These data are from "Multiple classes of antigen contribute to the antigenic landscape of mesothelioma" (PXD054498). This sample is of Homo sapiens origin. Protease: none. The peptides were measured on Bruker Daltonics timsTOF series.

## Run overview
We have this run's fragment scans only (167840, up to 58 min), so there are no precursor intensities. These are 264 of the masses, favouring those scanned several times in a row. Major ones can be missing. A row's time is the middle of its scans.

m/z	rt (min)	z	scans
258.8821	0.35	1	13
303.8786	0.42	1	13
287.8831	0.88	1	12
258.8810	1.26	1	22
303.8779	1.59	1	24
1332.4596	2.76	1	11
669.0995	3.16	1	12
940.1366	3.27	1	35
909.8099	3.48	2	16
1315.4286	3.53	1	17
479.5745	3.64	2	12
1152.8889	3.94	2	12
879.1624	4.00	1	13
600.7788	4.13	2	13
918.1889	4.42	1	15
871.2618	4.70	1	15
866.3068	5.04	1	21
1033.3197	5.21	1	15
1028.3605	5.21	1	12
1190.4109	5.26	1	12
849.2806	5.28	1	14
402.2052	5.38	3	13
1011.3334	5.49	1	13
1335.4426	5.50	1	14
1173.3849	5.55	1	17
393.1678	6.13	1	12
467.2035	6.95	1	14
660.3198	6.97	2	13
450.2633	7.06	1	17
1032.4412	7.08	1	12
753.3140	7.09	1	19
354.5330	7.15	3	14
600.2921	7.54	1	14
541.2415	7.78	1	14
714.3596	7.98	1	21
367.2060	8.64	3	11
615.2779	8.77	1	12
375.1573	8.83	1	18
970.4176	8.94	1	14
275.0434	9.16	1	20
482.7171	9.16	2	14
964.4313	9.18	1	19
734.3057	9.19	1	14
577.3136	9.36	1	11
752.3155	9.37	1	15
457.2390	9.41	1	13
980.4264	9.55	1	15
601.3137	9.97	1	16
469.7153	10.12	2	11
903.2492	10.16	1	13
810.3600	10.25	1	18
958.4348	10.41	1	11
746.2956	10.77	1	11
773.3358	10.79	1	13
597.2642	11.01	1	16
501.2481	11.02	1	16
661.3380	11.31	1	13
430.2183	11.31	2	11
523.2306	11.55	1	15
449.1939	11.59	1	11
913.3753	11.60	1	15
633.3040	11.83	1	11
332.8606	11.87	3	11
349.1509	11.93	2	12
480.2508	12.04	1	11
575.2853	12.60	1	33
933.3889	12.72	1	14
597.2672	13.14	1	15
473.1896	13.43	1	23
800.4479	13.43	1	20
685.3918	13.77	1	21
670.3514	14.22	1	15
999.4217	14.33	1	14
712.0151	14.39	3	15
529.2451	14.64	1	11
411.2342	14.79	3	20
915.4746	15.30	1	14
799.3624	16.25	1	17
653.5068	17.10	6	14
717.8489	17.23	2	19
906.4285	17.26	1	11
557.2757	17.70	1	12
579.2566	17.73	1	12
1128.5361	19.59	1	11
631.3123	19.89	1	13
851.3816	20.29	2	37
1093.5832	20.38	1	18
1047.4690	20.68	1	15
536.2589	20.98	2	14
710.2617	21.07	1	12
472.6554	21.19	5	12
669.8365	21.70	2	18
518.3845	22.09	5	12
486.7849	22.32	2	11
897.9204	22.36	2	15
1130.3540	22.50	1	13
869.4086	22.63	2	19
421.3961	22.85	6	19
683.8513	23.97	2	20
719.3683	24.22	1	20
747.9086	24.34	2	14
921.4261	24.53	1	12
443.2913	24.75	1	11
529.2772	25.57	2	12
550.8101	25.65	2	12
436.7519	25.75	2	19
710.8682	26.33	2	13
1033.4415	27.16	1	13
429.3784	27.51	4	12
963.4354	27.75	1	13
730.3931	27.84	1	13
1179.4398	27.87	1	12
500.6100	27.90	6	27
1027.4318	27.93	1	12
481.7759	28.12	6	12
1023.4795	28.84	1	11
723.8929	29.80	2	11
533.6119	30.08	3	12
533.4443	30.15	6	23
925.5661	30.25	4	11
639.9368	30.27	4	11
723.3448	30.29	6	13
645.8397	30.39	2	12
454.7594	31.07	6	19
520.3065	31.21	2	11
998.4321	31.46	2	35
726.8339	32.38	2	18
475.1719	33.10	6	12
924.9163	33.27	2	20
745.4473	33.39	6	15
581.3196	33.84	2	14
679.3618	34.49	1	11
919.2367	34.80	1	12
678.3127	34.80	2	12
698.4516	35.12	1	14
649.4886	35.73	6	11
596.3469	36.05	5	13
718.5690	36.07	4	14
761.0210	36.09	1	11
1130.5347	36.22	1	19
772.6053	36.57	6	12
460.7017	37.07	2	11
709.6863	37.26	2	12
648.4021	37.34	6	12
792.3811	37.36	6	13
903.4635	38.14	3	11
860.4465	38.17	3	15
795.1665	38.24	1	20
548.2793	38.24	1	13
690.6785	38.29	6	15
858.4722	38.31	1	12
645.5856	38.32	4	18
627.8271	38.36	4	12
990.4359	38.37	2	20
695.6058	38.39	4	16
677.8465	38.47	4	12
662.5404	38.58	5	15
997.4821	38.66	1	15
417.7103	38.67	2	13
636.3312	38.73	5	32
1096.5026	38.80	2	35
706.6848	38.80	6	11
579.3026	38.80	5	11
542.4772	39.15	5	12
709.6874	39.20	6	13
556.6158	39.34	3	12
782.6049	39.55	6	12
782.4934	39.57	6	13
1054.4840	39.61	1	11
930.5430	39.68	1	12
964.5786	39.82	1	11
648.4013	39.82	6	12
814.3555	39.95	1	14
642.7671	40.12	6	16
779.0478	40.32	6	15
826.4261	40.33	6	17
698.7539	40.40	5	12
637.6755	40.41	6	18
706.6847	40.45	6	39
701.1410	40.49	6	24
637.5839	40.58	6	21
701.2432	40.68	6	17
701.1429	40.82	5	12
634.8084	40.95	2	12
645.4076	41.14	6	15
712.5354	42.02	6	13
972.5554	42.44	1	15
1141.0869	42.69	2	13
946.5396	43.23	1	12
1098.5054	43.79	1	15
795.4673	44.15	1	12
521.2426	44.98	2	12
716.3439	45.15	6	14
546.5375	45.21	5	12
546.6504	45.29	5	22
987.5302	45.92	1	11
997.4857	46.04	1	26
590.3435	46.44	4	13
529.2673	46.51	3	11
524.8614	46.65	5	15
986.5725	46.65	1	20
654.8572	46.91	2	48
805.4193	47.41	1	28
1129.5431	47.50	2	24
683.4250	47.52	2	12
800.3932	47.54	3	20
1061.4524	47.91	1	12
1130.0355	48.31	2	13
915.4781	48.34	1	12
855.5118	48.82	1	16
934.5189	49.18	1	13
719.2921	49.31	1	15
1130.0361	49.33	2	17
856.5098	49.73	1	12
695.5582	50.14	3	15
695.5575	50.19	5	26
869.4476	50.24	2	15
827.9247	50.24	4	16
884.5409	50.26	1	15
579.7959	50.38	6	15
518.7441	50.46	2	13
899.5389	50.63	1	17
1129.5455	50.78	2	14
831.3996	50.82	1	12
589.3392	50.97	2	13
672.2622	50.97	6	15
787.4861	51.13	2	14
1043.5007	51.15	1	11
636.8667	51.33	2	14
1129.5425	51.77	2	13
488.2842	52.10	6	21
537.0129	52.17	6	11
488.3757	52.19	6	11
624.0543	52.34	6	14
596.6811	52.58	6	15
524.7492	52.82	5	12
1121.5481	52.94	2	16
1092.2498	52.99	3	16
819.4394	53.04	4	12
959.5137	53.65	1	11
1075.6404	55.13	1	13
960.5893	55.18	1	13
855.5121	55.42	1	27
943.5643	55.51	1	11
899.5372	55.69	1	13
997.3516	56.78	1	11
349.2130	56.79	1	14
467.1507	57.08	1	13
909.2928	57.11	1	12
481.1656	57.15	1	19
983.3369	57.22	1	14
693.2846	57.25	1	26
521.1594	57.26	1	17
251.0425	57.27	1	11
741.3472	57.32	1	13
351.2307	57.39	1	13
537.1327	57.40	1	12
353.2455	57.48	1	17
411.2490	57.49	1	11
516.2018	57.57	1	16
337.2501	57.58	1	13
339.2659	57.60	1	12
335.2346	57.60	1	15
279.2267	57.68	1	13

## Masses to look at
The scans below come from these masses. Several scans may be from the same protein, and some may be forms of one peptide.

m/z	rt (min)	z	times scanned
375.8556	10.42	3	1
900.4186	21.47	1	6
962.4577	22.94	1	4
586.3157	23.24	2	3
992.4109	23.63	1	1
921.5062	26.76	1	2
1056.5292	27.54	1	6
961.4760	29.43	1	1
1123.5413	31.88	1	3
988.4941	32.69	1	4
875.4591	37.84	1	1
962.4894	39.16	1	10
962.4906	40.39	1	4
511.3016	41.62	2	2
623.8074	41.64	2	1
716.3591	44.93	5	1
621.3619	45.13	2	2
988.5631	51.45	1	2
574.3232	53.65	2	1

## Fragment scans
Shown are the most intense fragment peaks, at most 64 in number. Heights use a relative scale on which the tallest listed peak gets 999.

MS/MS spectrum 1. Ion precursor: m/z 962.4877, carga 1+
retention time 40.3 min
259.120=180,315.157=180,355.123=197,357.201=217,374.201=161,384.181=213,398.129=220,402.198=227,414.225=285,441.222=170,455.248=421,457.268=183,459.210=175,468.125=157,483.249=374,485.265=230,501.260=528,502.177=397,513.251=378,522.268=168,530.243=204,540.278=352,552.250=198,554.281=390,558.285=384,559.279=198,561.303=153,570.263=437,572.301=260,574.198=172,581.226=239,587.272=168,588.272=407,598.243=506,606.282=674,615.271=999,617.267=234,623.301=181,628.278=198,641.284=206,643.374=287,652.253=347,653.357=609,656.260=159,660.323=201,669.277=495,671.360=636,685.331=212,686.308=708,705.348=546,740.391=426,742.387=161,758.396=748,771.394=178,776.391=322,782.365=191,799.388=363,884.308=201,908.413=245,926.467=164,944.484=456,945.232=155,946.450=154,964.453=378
Interpreted peaks:
606.282  y6
705.348  y7 +V
776.391  y8 +A
357.201  b4
414.225  b5 +G
501.260  b6 +S
558.285  b7 +G
671.360  b8 +L
758.396  b9 +S
588.272  y6-18
483.249  b6-18
540.278  b7-18
653.357  b8-18
740.391  b9-18
643.374  a8
944.484  precursor-18
315.157  internal AVGS
559.279  b7 isotope
Candidates, best first: {"SVAVGSGLSW": "confident, 99%"}

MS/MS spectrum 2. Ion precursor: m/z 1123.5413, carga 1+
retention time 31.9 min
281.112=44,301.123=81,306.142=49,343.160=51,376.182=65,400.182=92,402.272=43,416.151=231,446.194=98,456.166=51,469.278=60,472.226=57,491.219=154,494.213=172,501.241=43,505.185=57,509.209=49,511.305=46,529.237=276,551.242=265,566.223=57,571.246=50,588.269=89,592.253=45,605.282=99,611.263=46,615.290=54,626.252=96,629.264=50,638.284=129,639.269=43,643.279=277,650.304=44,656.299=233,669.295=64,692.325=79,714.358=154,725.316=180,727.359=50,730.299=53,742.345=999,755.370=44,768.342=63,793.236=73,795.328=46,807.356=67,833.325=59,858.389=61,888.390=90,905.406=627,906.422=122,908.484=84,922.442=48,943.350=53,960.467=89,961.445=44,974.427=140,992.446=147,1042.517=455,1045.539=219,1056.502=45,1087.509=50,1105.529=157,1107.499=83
Interpreted peaks:
960.467  y8
301.123  b2 +YH
416.151  b3 +D
529.237  b4 +I
643.279  b5 +N
742.345  b6 +V
905.406  b7 +Y
992.446  b8 +S
626.252  b5-17
725.316  b6-17
888.390  b7-17
974.427  b8-18
501.241  a4
615.290  a5
714.358  a6
1105.529  precursor-18
343.160  internal DIN
906.422  b7 isotope
Candidates, best first: {"YHDINVYSL": "confident, 99%"}

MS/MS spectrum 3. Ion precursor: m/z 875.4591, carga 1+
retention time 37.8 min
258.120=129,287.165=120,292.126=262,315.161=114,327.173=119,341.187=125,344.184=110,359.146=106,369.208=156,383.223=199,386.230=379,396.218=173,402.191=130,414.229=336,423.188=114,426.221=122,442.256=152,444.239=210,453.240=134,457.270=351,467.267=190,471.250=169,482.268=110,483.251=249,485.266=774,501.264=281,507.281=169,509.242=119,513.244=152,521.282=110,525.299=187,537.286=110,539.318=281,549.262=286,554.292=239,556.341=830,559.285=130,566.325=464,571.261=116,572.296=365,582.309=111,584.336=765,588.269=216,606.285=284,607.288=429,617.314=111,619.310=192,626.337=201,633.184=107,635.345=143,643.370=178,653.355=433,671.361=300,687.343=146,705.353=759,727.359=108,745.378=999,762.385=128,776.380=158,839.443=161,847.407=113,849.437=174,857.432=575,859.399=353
Against scan 1, this peptide measures about 87.03 Da lighter. Shared peaks include that scan's y6, y7 and y8. Moved by the same mass: that scan's b6 to 414.229 (b5 here), b7 to 471.250 (b6 here), b8 to 584.336 (b7 here), b9 to 671.361 (b8 here).
Interpreted peaks:
292.126  y2 +SW
549.262  y5 +SGL
606.285  y6 +G
705.353  y7 +V
776.380  y8 +A
414.229  b5
471.250  b6 +G
584.336  b7 +L
671.361  b8 +S
588.269  y6-18
687.343  y7-18
396.218  b5-18
453.240  b6-18
566.325  b7-18
653.355  b8-18
386.230  a5
556.341  a7
643.370  a8
857.432  precursor-18
315.161  internal AVGS
Candidates, best first: {"VAVGSGLSW": "confident, 99%"}

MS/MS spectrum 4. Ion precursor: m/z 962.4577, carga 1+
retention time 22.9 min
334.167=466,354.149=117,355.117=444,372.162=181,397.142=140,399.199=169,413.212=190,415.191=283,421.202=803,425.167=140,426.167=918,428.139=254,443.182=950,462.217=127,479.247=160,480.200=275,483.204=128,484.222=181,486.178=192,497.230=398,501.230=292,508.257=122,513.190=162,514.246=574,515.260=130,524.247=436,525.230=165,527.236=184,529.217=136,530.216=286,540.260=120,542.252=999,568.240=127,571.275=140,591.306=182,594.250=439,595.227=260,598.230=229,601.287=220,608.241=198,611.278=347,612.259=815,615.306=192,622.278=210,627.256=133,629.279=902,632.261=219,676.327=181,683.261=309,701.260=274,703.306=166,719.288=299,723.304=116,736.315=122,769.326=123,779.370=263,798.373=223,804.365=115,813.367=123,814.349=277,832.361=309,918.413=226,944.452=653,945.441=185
Interpreted peaks:
334.167  y3 +PAF
421.202  y4 +S
591.306  y6 +AV
443.182  b4
542.252  b5 +V
629.279  b6 +S
425.167  b4-18
612.259  b6-17
415.191  a4
601.287  a6
Candidates, best first: {"QENAVSPAF": "confident, 99%"}

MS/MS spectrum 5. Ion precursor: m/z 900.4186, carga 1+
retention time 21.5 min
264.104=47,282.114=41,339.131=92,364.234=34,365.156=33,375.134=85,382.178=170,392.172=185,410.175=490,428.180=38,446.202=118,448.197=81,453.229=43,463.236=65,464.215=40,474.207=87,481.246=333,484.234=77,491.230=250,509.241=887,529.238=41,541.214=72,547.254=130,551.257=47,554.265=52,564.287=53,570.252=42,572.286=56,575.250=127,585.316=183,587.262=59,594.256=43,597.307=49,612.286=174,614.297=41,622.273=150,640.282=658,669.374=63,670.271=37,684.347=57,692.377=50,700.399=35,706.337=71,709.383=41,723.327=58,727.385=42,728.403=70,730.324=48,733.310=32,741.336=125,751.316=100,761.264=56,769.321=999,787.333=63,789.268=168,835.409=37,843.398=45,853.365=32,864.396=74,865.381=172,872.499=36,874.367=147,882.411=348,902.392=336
Interpreted peaks:
392.172  y3 +MEL
706.337  y7
843.398  y8 +H
282.114  b3 +GHS
339.131  b4 +G
410.175  b5 +A
509.241  b6 +V
640.282  b7 +M
769.321  b8 +E
491.230  b6-18
622.273  b7-18
751.316  b8-18
382.178  a5
481.246  a6
612.286  a7
741.336  a8
882.411  precursor-18
Candidates, best first: {"GHSGAVMEL": "confident, 99%"}

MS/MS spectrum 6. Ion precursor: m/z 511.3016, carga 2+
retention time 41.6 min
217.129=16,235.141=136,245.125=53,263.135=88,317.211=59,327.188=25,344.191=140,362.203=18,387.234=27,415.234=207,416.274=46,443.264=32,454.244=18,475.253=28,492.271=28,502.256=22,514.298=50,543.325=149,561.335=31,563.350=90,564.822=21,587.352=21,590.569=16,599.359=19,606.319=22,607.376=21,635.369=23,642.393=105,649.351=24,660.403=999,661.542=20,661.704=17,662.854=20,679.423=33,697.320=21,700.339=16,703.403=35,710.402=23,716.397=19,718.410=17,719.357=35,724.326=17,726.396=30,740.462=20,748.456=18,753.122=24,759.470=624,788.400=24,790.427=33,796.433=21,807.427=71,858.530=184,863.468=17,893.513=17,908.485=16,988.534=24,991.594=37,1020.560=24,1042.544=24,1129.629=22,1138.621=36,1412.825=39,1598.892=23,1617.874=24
Interpreted peaks:
317.211  y3 +AKV
416.274  y4 +V
563.350  y5 +F
660.403  y6 +P
759.470  y7 +V
858.530  y8 +V
263.135  b2 +YV
362.203  b3 +V
606.319  b5 +PF
245.125  b2-18
344.191  b3-18
235.141  a2
415.234  internal PFVA
443.264  internal VVPF
543.325  internal PFVAK
Candidates, best first: {"YVVPFVAKV": "confident, 98%"}

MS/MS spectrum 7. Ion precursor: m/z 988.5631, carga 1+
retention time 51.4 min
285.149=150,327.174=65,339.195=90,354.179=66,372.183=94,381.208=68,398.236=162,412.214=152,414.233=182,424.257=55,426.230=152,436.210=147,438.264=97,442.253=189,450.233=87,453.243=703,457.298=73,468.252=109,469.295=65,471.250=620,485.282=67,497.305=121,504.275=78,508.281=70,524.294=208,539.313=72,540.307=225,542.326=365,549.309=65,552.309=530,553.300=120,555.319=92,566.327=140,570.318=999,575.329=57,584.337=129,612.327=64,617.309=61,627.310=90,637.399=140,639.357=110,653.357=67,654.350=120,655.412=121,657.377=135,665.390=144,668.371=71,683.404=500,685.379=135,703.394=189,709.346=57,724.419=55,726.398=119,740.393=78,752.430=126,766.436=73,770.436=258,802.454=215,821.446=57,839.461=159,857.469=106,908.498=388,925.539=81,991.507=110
Interpreted peaks:
575.329  y6
703.394  y7 +Q
802.454  y8 +V
414.233  b4
471.250  b5 +G
570.318  b6 +V
683.404  b7 +L
770.436  b8 +S
857.469  b9 +S
685.379  y7-18
453.243  b5-18
552.309  b6-18
553.300  b6-17
665.390  b7-18
752.430  b8-18
839.461  b9-18
542.326  a6
655.412  a7
285.149  internal VQG
398.236  internal QGVL
Candidates, best first: {"SVVQGVLSSL": "confident, 99%"}

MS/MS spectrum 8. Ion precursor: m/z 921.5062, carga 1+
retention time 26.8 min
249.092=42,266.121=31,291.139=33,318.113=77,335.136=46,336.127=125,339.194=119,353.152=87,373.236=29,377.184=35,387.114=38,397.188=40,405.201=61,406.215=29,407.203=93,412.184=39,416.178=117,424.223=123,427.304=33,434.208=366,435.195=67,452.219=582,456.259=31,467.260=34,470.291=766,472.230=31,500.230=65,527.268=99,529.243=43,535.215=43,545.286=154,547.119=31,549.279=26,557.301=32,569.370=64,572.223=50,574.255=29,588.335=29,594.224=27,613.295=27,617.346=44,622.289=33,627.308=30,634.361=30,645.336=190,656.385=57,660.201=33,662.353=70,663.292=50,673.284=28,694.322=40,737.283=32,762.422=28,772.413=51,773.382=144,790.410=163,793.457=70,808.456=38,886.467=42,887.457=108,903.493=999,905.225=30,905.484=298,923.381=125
Interpreted peaks:
373.236  y3 +LQL
470.291  y4 +P
656.385  y6 +SV
266.121  b2 +QH
353.152  b3 +S
452.219  b4 +V
662.353  b6 +PL
790.410  b7 +Q
434.208  b4-18
435.195  b4-17
773.382  b7-17
424.223  a4
634.361  a6
762.422  a7
903.493  precursor-18
339.194  internal PLQ
Candidates, best first: {"QHSVPLQL": "confident, 99%"}

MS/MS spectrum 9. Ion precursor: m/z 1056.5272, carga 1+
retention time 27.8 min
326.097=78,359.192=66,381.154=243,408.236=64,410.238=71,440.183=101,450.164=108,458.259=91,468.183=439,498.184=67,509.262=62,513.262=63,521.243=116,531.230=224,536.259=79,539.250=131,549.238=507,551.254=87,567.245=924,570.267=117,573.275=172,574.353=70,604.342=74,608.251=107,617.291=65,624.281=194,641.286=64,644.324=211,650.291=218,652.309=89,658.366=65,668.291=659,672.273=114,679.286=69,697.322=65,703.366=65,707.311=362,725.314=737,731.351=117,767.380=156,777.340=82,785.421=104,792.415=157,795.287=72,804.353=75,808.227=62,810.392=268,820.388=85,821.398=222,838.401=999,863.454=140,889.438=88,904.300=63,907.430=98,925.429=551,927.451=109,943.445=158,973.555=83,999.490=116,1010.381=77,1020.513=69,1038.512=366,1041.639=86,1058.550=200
Interpreted peaks:
999.490  y10
381.154  b4
468.183  b5 +S
567.245  b6 +V
668.291  b7 +T
725.314  b8 +G
838.401  b9 +L
925.429  b10 +S
658.366  y7-18
450.164  b5-18
549.238  b6-18
650.291  b7-18
707.311  b8-18
820.388  b9-18
907.430  b10-18
440.183  a5
539.250  a6
697.322  a8
810.392  a9
1038.512  precursor-18
359.192  internal TGLS
Candidates, best first: {"GHADSVTGLSL": "confident, 99%"}

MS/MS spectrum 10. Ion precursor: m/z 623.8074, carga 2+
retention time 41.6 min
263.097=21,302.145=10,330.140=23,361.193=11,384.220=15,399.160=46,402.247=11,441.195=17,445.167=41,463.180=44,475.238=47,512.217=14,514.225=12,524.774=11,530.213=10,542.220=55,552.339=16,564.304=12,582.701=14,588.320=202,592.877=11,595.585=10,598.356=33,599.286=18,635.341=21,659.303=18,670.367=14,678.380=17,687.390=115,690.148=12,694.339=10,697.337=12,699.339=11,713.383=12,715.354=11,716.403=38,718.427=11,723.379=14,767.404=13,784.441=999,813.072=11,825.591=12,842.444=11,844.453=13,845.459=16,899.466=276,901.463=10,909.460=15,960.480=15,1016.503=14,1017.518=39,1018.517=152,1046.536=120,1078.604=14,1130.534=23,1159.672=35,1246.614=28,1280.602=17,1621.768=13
Interpreted peaks:
361.193  y2 +RW
475.238  y3 +N
588.320  y4 +L
687.390  y5 +V
784.441  y6 +P
899.466  y7 +D
1046.536  y8 +F
463.180  b4
659.303  b6 +PV
670.367  y5-17
330.140  b3-18
445.167  b4-18
542.220  b5-18
1246.614  precursor
263.097  internal FD
Candidates, best first: {"EAFDPVLNRW": "confident, 99%"}

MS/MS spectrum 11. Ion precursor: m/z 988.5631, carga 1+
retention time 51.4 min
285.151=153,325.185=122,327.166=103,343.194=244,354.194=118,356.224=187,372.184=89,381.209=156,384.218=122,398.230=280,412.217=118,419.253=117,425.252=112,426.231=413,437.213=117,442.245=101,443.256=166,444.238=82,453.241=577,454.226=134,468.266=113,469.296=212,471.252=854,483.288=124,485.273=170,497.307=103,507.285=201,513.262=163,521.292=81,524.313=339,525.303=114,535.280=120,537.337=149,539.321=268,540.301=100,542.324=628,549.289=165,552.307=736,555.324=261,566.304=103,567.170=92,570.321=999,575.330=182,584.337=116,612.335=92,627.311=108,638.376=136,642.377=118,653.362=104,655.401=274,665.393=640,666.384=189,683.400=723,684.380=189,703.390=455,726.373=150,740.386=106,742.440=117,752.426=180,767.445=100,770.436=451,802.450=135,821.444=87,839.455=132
Same precursor as scan 7 and at about the same time. Shared peaks include that scan's b5, b6, b7, b8, y6, y7 and y8.
Interpreted peaks:
419.253  y4
575.330  y6 +GV
703.390  y7 +Q
802.450  y8 +V
471.252  b5
570.321  b6 +V
683.400  b7 +L
770.436  b8 +S
453.241  b5-18
454.226  b5-17
552.307  b6-18
665.393  b7-18
666.384  b7-17
752.426  b8-18
839.455  b9-18
443.256  a5
542.324  a6
655.401  a7
742.440  a8
285.151  internal VQG
384.218  internal VVQG
398.230  internal QGVL
Candidates, best first: {"SVVQGVLSSL": "confident, 99%"}

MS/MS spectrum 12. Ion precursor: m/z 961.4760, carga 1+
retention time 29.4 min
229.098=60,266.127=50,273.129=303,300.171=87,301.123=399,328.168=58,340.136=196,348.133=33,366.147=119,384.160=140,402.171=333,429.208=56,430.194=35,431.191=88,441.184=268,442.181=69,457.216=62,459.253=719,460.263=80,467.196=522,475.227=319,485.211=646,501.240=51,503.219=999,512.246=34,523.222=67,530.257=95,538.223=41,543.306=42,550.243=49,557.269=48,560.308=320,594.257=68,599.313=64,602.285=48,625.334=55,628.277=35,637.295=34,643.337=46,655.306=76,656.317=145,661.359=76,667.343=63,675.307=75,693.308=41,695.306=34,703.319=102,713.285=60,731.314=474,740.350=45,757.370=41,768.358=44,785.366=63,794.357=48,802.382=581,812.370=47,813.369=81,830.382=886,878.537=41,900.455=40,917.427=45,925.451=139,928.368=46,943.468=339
Interpreted peaks:
459.253  y4
560.308  y5 +T
661.359  y6 +T
301.123  b2 +HY
402.171  b3 +T
503.219  b4 +T
731.314  b6 +PM
830.382  b7 +V
643.337  y6-18
485.211  b4-18
713.285  b6-18
812.370  b7-18
273.129  a2
475.227  a4
703.319  a6
802.382  a7
943.468  precursor-18
229.098  internal PM
328.168  internal PMV
429.208  internal TPMV
431.191  internal TTPM
460.263  y4 isotope
Candidates, best first: {"HYTTPMVL": "confident, 99%"}

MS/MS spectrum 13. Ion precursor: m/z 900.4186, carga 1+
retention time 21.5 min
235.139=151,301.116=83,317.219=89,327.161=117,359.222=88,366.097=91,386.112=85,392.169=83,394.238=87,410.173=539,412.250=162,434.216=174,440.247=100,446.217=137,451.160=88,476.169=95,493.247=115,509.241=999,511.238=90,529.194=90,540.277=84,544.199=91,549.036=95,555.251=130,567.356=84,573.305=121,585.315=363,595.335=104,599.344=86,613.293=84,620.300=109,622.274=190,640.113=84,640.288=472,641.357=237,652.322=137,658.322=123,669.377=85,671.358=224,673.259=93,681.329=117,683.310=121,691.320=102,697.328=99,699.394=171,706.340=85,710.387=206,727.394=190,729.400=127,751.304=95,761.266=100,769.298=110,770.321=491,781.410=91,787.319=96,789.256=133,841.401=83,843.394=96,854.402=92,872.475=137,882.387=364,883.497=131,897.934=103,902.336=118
Same precursor as scan 5 and at about the same time. The peaks in common include scan 5's b5, b6, b7, y7 and y8.
Interpreted peaks:
706.340  y7
843.394  y8 +H
410.173  b5
509.241  b6 +V
640.288  b7 +M
392.169  b5-18
622.274  b7-18
751.304  b8-18
Candidates, best first: {"GHSGAVMEL": "confident, 98%"}

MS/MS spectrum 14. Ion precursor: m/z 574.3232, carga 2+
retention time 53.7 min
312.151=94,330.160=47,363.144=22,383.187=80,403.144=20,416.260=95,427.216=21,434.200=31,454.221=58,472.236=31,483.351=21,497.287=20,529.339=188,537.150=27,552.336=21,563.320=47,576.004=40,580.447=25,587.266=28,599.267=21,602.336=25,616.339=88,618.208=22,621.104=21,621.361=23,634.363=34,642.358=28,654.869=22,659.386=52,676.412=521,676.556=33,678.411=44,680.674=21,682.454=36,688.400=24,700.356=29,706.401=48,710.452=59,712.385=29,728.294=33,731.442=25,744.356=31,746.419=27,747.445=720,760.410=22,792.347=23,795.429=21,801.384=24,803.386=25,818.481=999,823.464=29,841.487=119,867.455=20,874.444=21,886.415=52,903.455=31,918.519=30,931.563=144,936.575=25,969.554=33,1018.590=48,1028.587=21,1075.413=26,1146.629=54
Interpreted peaks:
416.260  y3 +QRL
529.339  y4 +I
676.412  y5 +F
747.445  y6 +A
818.481  y7 +A
931.563  y8 +I
1018.590  y9 +S
330.160  b3 +ESI
472.236  b5 +AA
659.386  y5-17
312.151  b3-18
383.187  b4-18
454.221  b5-18
Candidates, best first: {"ESIAAFIQRL": "confident, 99%"}

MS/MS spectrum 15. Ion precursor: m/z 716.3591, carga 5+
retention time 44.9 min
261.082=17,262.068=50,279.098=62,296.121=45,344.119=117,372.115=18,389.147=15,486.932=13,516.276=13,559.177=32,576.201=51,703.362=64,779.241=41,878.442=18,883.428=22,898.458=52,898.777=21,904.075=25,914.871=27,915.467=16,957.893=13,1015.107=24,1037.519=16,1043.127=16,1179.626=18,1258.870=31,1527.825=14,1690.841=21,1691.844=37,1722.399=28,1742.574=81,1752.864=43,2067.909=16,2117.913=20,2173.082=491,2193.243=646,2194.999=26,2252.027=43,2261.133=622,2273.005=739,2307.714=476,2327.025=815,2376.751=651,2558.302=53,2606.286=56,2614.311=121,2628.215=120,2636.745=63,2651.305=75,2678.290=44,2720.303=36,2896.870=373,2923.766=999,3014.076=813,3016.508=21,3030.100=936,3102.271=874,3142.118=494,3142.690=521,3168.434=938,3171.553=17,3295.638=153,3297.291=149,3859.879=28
Interpreted peaks: none
Candidates, best first: unknown

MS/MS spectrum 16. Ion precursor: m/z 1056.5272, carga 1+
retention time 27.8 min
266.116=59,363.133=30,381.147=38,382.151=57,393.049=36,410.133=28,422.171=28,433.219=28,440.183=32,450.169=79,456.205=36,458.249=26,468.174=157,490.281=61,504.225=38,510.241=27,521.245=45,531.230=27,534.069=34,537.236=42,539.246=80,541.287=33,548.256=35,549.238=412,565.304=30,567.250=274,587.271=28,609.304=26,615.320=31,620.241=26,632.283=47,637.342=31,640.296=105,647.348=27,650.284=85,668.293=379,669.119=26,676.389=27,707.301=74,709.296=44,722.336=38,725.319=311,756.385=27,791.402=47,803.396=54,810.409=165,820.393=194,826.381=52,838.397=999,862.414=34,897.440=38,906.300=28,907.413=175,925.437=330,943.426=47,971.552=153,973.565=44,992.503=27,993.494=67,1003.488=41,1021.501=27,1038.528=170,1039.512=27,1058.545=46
Same precursor as scan 9 and at about the same time. Recurring here: that scan's b4, b5, b6, b7, b8, b9 and b10.
Interpreted peaks:
490.281  y5
676.389  y7 +SV
791.402  y8 +D
862.414  y9 +A
266.116  b3 +GHA
381.147  b4 +D
468.174  b5 +S
567.250  b6 +V
668.293  b7 +T
725.319  b8 +G
838.397  b9 +L
925.437  b10 +S
450.169  b5-18
549.238  b6-18
650.284  b7-18
707.301  b8-18
820.393  b9-18
907.413  b10-18
440.183  a5
539.246  a6
640.296  a7
810.409  a9
897.440  a10
1038.528  precursor-18
1039.512  precursor-17
Candidates, best first: {"GHADSVTGLSL": "confident, 99%"}

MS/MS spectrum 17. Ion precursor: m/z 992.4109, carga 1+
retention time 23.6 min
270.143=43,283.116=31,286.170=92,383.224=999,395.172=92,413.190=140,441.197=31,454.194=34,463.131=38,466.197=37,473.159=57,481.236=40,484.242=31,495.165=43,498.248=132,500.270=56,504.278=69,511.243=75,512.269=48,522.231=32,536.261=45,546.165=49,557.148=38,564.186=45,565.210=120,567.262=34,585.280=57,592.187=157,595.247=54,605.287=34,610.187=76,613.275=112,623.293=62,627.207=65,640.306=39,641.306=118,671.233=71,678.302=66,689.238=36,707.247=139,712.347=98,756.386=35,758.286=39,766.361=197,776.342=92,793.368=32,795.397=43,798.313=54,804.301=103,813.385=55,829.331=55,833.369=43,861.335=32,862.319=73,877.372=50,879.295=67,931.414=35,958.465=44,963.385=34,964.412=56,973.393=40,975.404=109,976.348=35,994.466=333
Interpreted peaks:
286.170  y3 +PGL
383.224  y4 +P
498.248  y5 +D
613.275  y6 +D
776.342  y7 +Y
495.165  b4
610.187  b5 +D
707.247  b6 +P
804.301  b7 +P
861.335  b8 +G
595.247  y6-18
592.187  b5-18
689.238  b6-18
975.404  precursor-17
Candidates, best first: {"SEYDDPPGL": "confident, 99%"}

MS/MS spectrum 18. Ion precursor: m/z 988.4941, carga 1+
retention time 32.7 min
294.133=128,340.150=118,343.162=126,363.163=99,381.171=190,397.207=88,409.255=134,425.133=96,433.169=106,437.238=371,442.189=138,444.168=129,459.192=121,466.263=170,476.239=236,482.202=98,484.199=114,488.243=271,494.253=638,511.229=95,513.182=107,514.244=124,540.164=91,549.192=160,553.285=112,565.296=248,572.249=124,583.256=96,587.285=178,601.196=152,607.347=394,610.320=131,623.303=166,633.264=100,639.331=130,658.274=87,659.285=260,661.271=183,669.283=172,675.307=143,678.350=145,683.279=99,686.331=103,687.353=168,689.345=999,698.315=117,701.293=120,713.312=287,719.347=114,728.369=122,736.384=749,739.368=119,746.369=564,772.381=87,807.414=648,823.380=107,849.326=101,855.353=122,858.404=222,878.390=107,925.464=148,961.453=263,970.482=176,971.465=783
Interpreted peaks:
689.345  y6
746.369  y7 +G
397.207  b4
494.253  b5 +P
607.347  b6 +L
736.384  b7 +E
807.414  b8 +A
728.369  y7-18
476.239  b5-18
466.263  a5
970.482  precursor-18
971.465  precursor-17
381.171  internal EGPP
437.238  internal PPLE
Candidates, best first: {"LEGPPLEAY": "confident, 99%"}

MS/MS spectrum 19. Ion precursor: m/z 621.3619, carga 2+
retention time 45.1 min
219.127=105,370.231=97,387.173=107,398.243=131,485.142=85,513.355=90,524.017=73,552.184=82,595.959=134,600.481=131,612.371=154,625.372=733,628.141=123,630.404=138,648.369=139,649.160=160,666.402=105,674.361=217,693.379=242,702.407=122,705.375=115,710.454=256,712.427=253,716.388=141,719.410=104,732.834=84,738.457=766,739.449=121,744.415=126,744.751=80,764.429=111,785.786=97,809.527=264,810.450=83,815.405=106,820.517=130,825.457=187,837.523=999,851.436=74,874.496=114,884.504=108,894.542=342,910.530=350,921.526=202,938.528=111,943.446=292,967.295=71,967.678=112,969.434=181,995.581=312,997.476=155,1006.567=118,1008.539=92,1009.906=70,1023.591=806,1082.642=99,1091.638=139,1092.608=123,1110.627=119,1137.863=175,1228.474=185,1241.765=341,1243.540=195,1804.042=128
Interpreted peaks:
219.127  y2 +SL
398.243  b3 +QRL
625.372  b5 +IN
738.457  b6 +L
837.523  b7 +V
894.542  b8 +G
1023.591  b9 +E
1110.627  b10 +S
387.173  y4-18
820.517  b7-17
1006.567  b9-17
1092.608  b10-18
710.454  a6
809.527  a7
995.581  a9
739.449  b6 isotope
Candidates, best first: {"QRLINLVGESL": "confident, 98%"}

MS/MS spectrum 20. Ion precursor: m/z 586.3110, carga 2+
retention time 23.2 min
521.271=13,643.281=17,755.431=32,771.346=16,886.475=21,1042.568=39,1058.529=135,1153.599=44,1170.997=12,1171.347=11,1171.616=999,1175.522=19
Interpreted peaks:
755.431  y6
886.475  y7 +M
1042.568  y8 +R
643.281  b5
771.346  b6 +Q
1171.616  precursor
Candidates, best first: {"ERMPEQIRL": "fairly confident, 90%"}

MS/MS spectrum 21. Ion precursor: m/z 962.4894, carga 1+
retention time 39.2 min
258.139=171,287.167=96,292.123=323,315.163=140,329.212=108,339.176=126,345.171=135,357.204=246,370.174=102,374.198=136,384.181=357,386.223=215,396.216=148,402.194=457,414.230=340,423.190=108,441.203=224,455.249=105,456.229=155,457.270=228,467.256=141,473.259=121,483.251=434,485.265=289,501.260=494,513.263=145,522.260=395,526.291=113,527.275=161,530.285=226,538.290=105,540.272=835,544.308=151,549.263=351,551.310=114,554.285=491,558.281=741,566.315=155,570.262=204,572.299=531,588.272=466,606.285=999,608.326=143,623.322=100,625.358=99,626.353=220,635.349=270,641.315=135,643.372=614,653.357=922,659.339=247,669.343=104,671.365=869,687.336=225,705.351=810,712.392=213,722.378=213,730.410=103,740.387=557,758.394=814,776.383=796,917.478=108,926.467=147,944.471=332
The same precursor as scan 1. Shared peaks include scan 1's b5, b6, b7, b8, b9, y6, y7 and y8.
Interpreted peaks:
292.123  y2 +SW
549.263  y5 +SGL
606.285  y6 +G
705.351  y7 +V
776.383  y8 +A
258.139  b3 +SVA
357.204  b4 +V
414.230  b5 +G
501.260  b6 +S
558.281  b7 +G
671.365  b8 +L
758.394  b9 +S
588.272  y6-18
687.336  y7-18
396.216  b5-18
483.251  b6-18
540.272  b7-18
653.357  b8-18
740.387  b9-18
329.212  a4
473.259  a6
530.285  a7
643.372  a8
730.410  a9
944.471  precursor-18
315.163  internal AVGS
345.171  internal SGLS
Candidates, best first: {"SVAVGSGLSW": "confident, 99%"}

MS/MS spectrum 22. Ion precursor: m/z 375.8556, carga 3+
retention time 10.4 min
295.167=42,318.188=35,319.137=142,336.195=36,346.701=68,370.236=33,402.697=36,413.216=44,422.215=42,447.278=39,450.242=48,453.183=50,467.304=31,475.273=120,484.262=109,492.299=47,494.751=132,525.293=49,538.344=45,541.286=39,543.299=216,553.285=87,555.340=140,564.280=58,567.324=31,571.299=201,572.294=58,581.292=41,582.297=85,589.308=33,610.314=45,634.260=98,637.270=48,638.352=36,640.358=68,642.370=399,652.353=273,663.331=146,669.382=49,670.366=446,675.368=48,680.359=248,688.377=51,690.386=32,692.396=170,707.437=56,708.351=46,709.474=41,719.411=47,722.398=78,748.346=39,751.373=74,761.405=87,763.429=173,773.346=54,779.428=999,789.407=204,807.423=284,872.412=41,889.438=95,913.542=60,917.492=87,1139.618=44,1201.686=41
Interpreted peaks:
319.137  y2 +HY
634.260  y5 +PMS
494.751  y8^2 +VVR
492.299  b4
807.423  b7 +PMS
318.188  b3-18
475.273  b4-17
789.407  b7-18
779.428  a7
Candidates, best first: {"HVVRPMSHY": "confident, 99%"}

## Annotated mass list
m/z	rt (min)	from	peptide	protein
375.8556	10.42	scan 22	HVVRPMSHY	BAG6
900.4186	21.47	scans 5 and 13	GHSGAVMEL	SNRNP40
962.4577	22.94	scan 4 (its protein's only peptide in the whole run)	QENAVSPAF	SECISBP2 (rests on one peptide)
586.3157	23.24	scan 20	ERMPEQIRL	CNOT1
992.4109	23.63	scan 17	SEYDDPPGL	CNOT1
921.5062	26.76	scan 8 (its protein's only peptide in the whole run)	QHSVPLQL	TRADD (rests on one peptide)
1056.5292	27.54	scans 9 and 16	GHADSVTGLSL	SNRNP40
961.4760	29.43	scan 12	HYTTPMVL	BAG6
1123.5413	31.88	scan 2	YHDINVYSL	CNOT1
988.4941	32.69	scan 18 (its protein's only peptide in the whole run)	LEGPPLEAY	PCBP2 (rests on one peptide)
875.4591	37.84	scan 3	VAVGSGLSW	NUP37
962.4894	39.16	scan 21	SVAVGSGLSW	NUP37
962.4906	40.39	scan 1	SVAVGSGLSW	NUP37
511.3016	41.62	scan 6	YVVPFVAKV	CNOT1
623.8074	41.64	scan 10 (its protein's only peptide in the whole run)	EAFDPVLNRW	KLHL8 (rests on one peptide)
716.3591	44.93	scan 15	unassigned	-
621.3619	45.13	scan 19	QRLINLVGESL	BAG6
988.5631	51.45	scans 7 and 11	SVVQGVLSSL	BAG6
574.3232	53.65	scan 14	ESIAAFIQRL	BAG6

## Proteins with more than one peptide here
- Scans 1, 3 and 21: 2 peptides of Nucleoporin Nup37 (NUP37, Q8NFH4). These scans cover residues 295-304 of its 326 residues.
- Scans 2, 6, 17 and 20: 4 peptides of CCR4-NOT transcription complex subunit 1 (CNOT1, A5YKK6). These scans cover residues 1234-1242, 1359-1367, 1551-1559 and 1840-1848 of its 2376 residues.
- Scans 5, 9, 13 and 16: 2 peptides of U5 small nuclear ribonucleoprotein 40 kDa protein (SNRNP40, Q96DI7). These scans cover residues 107-115 and 233-243 of its 357 residues.
- Scans 7, 11, 12, 14, 19 and 22: 5 peptides of Large proline-rich protein BAG6 (BAG6, P46379). These scans cover residues 320-330, 356-370, 703-712 and 724-733 of its 1132 residues.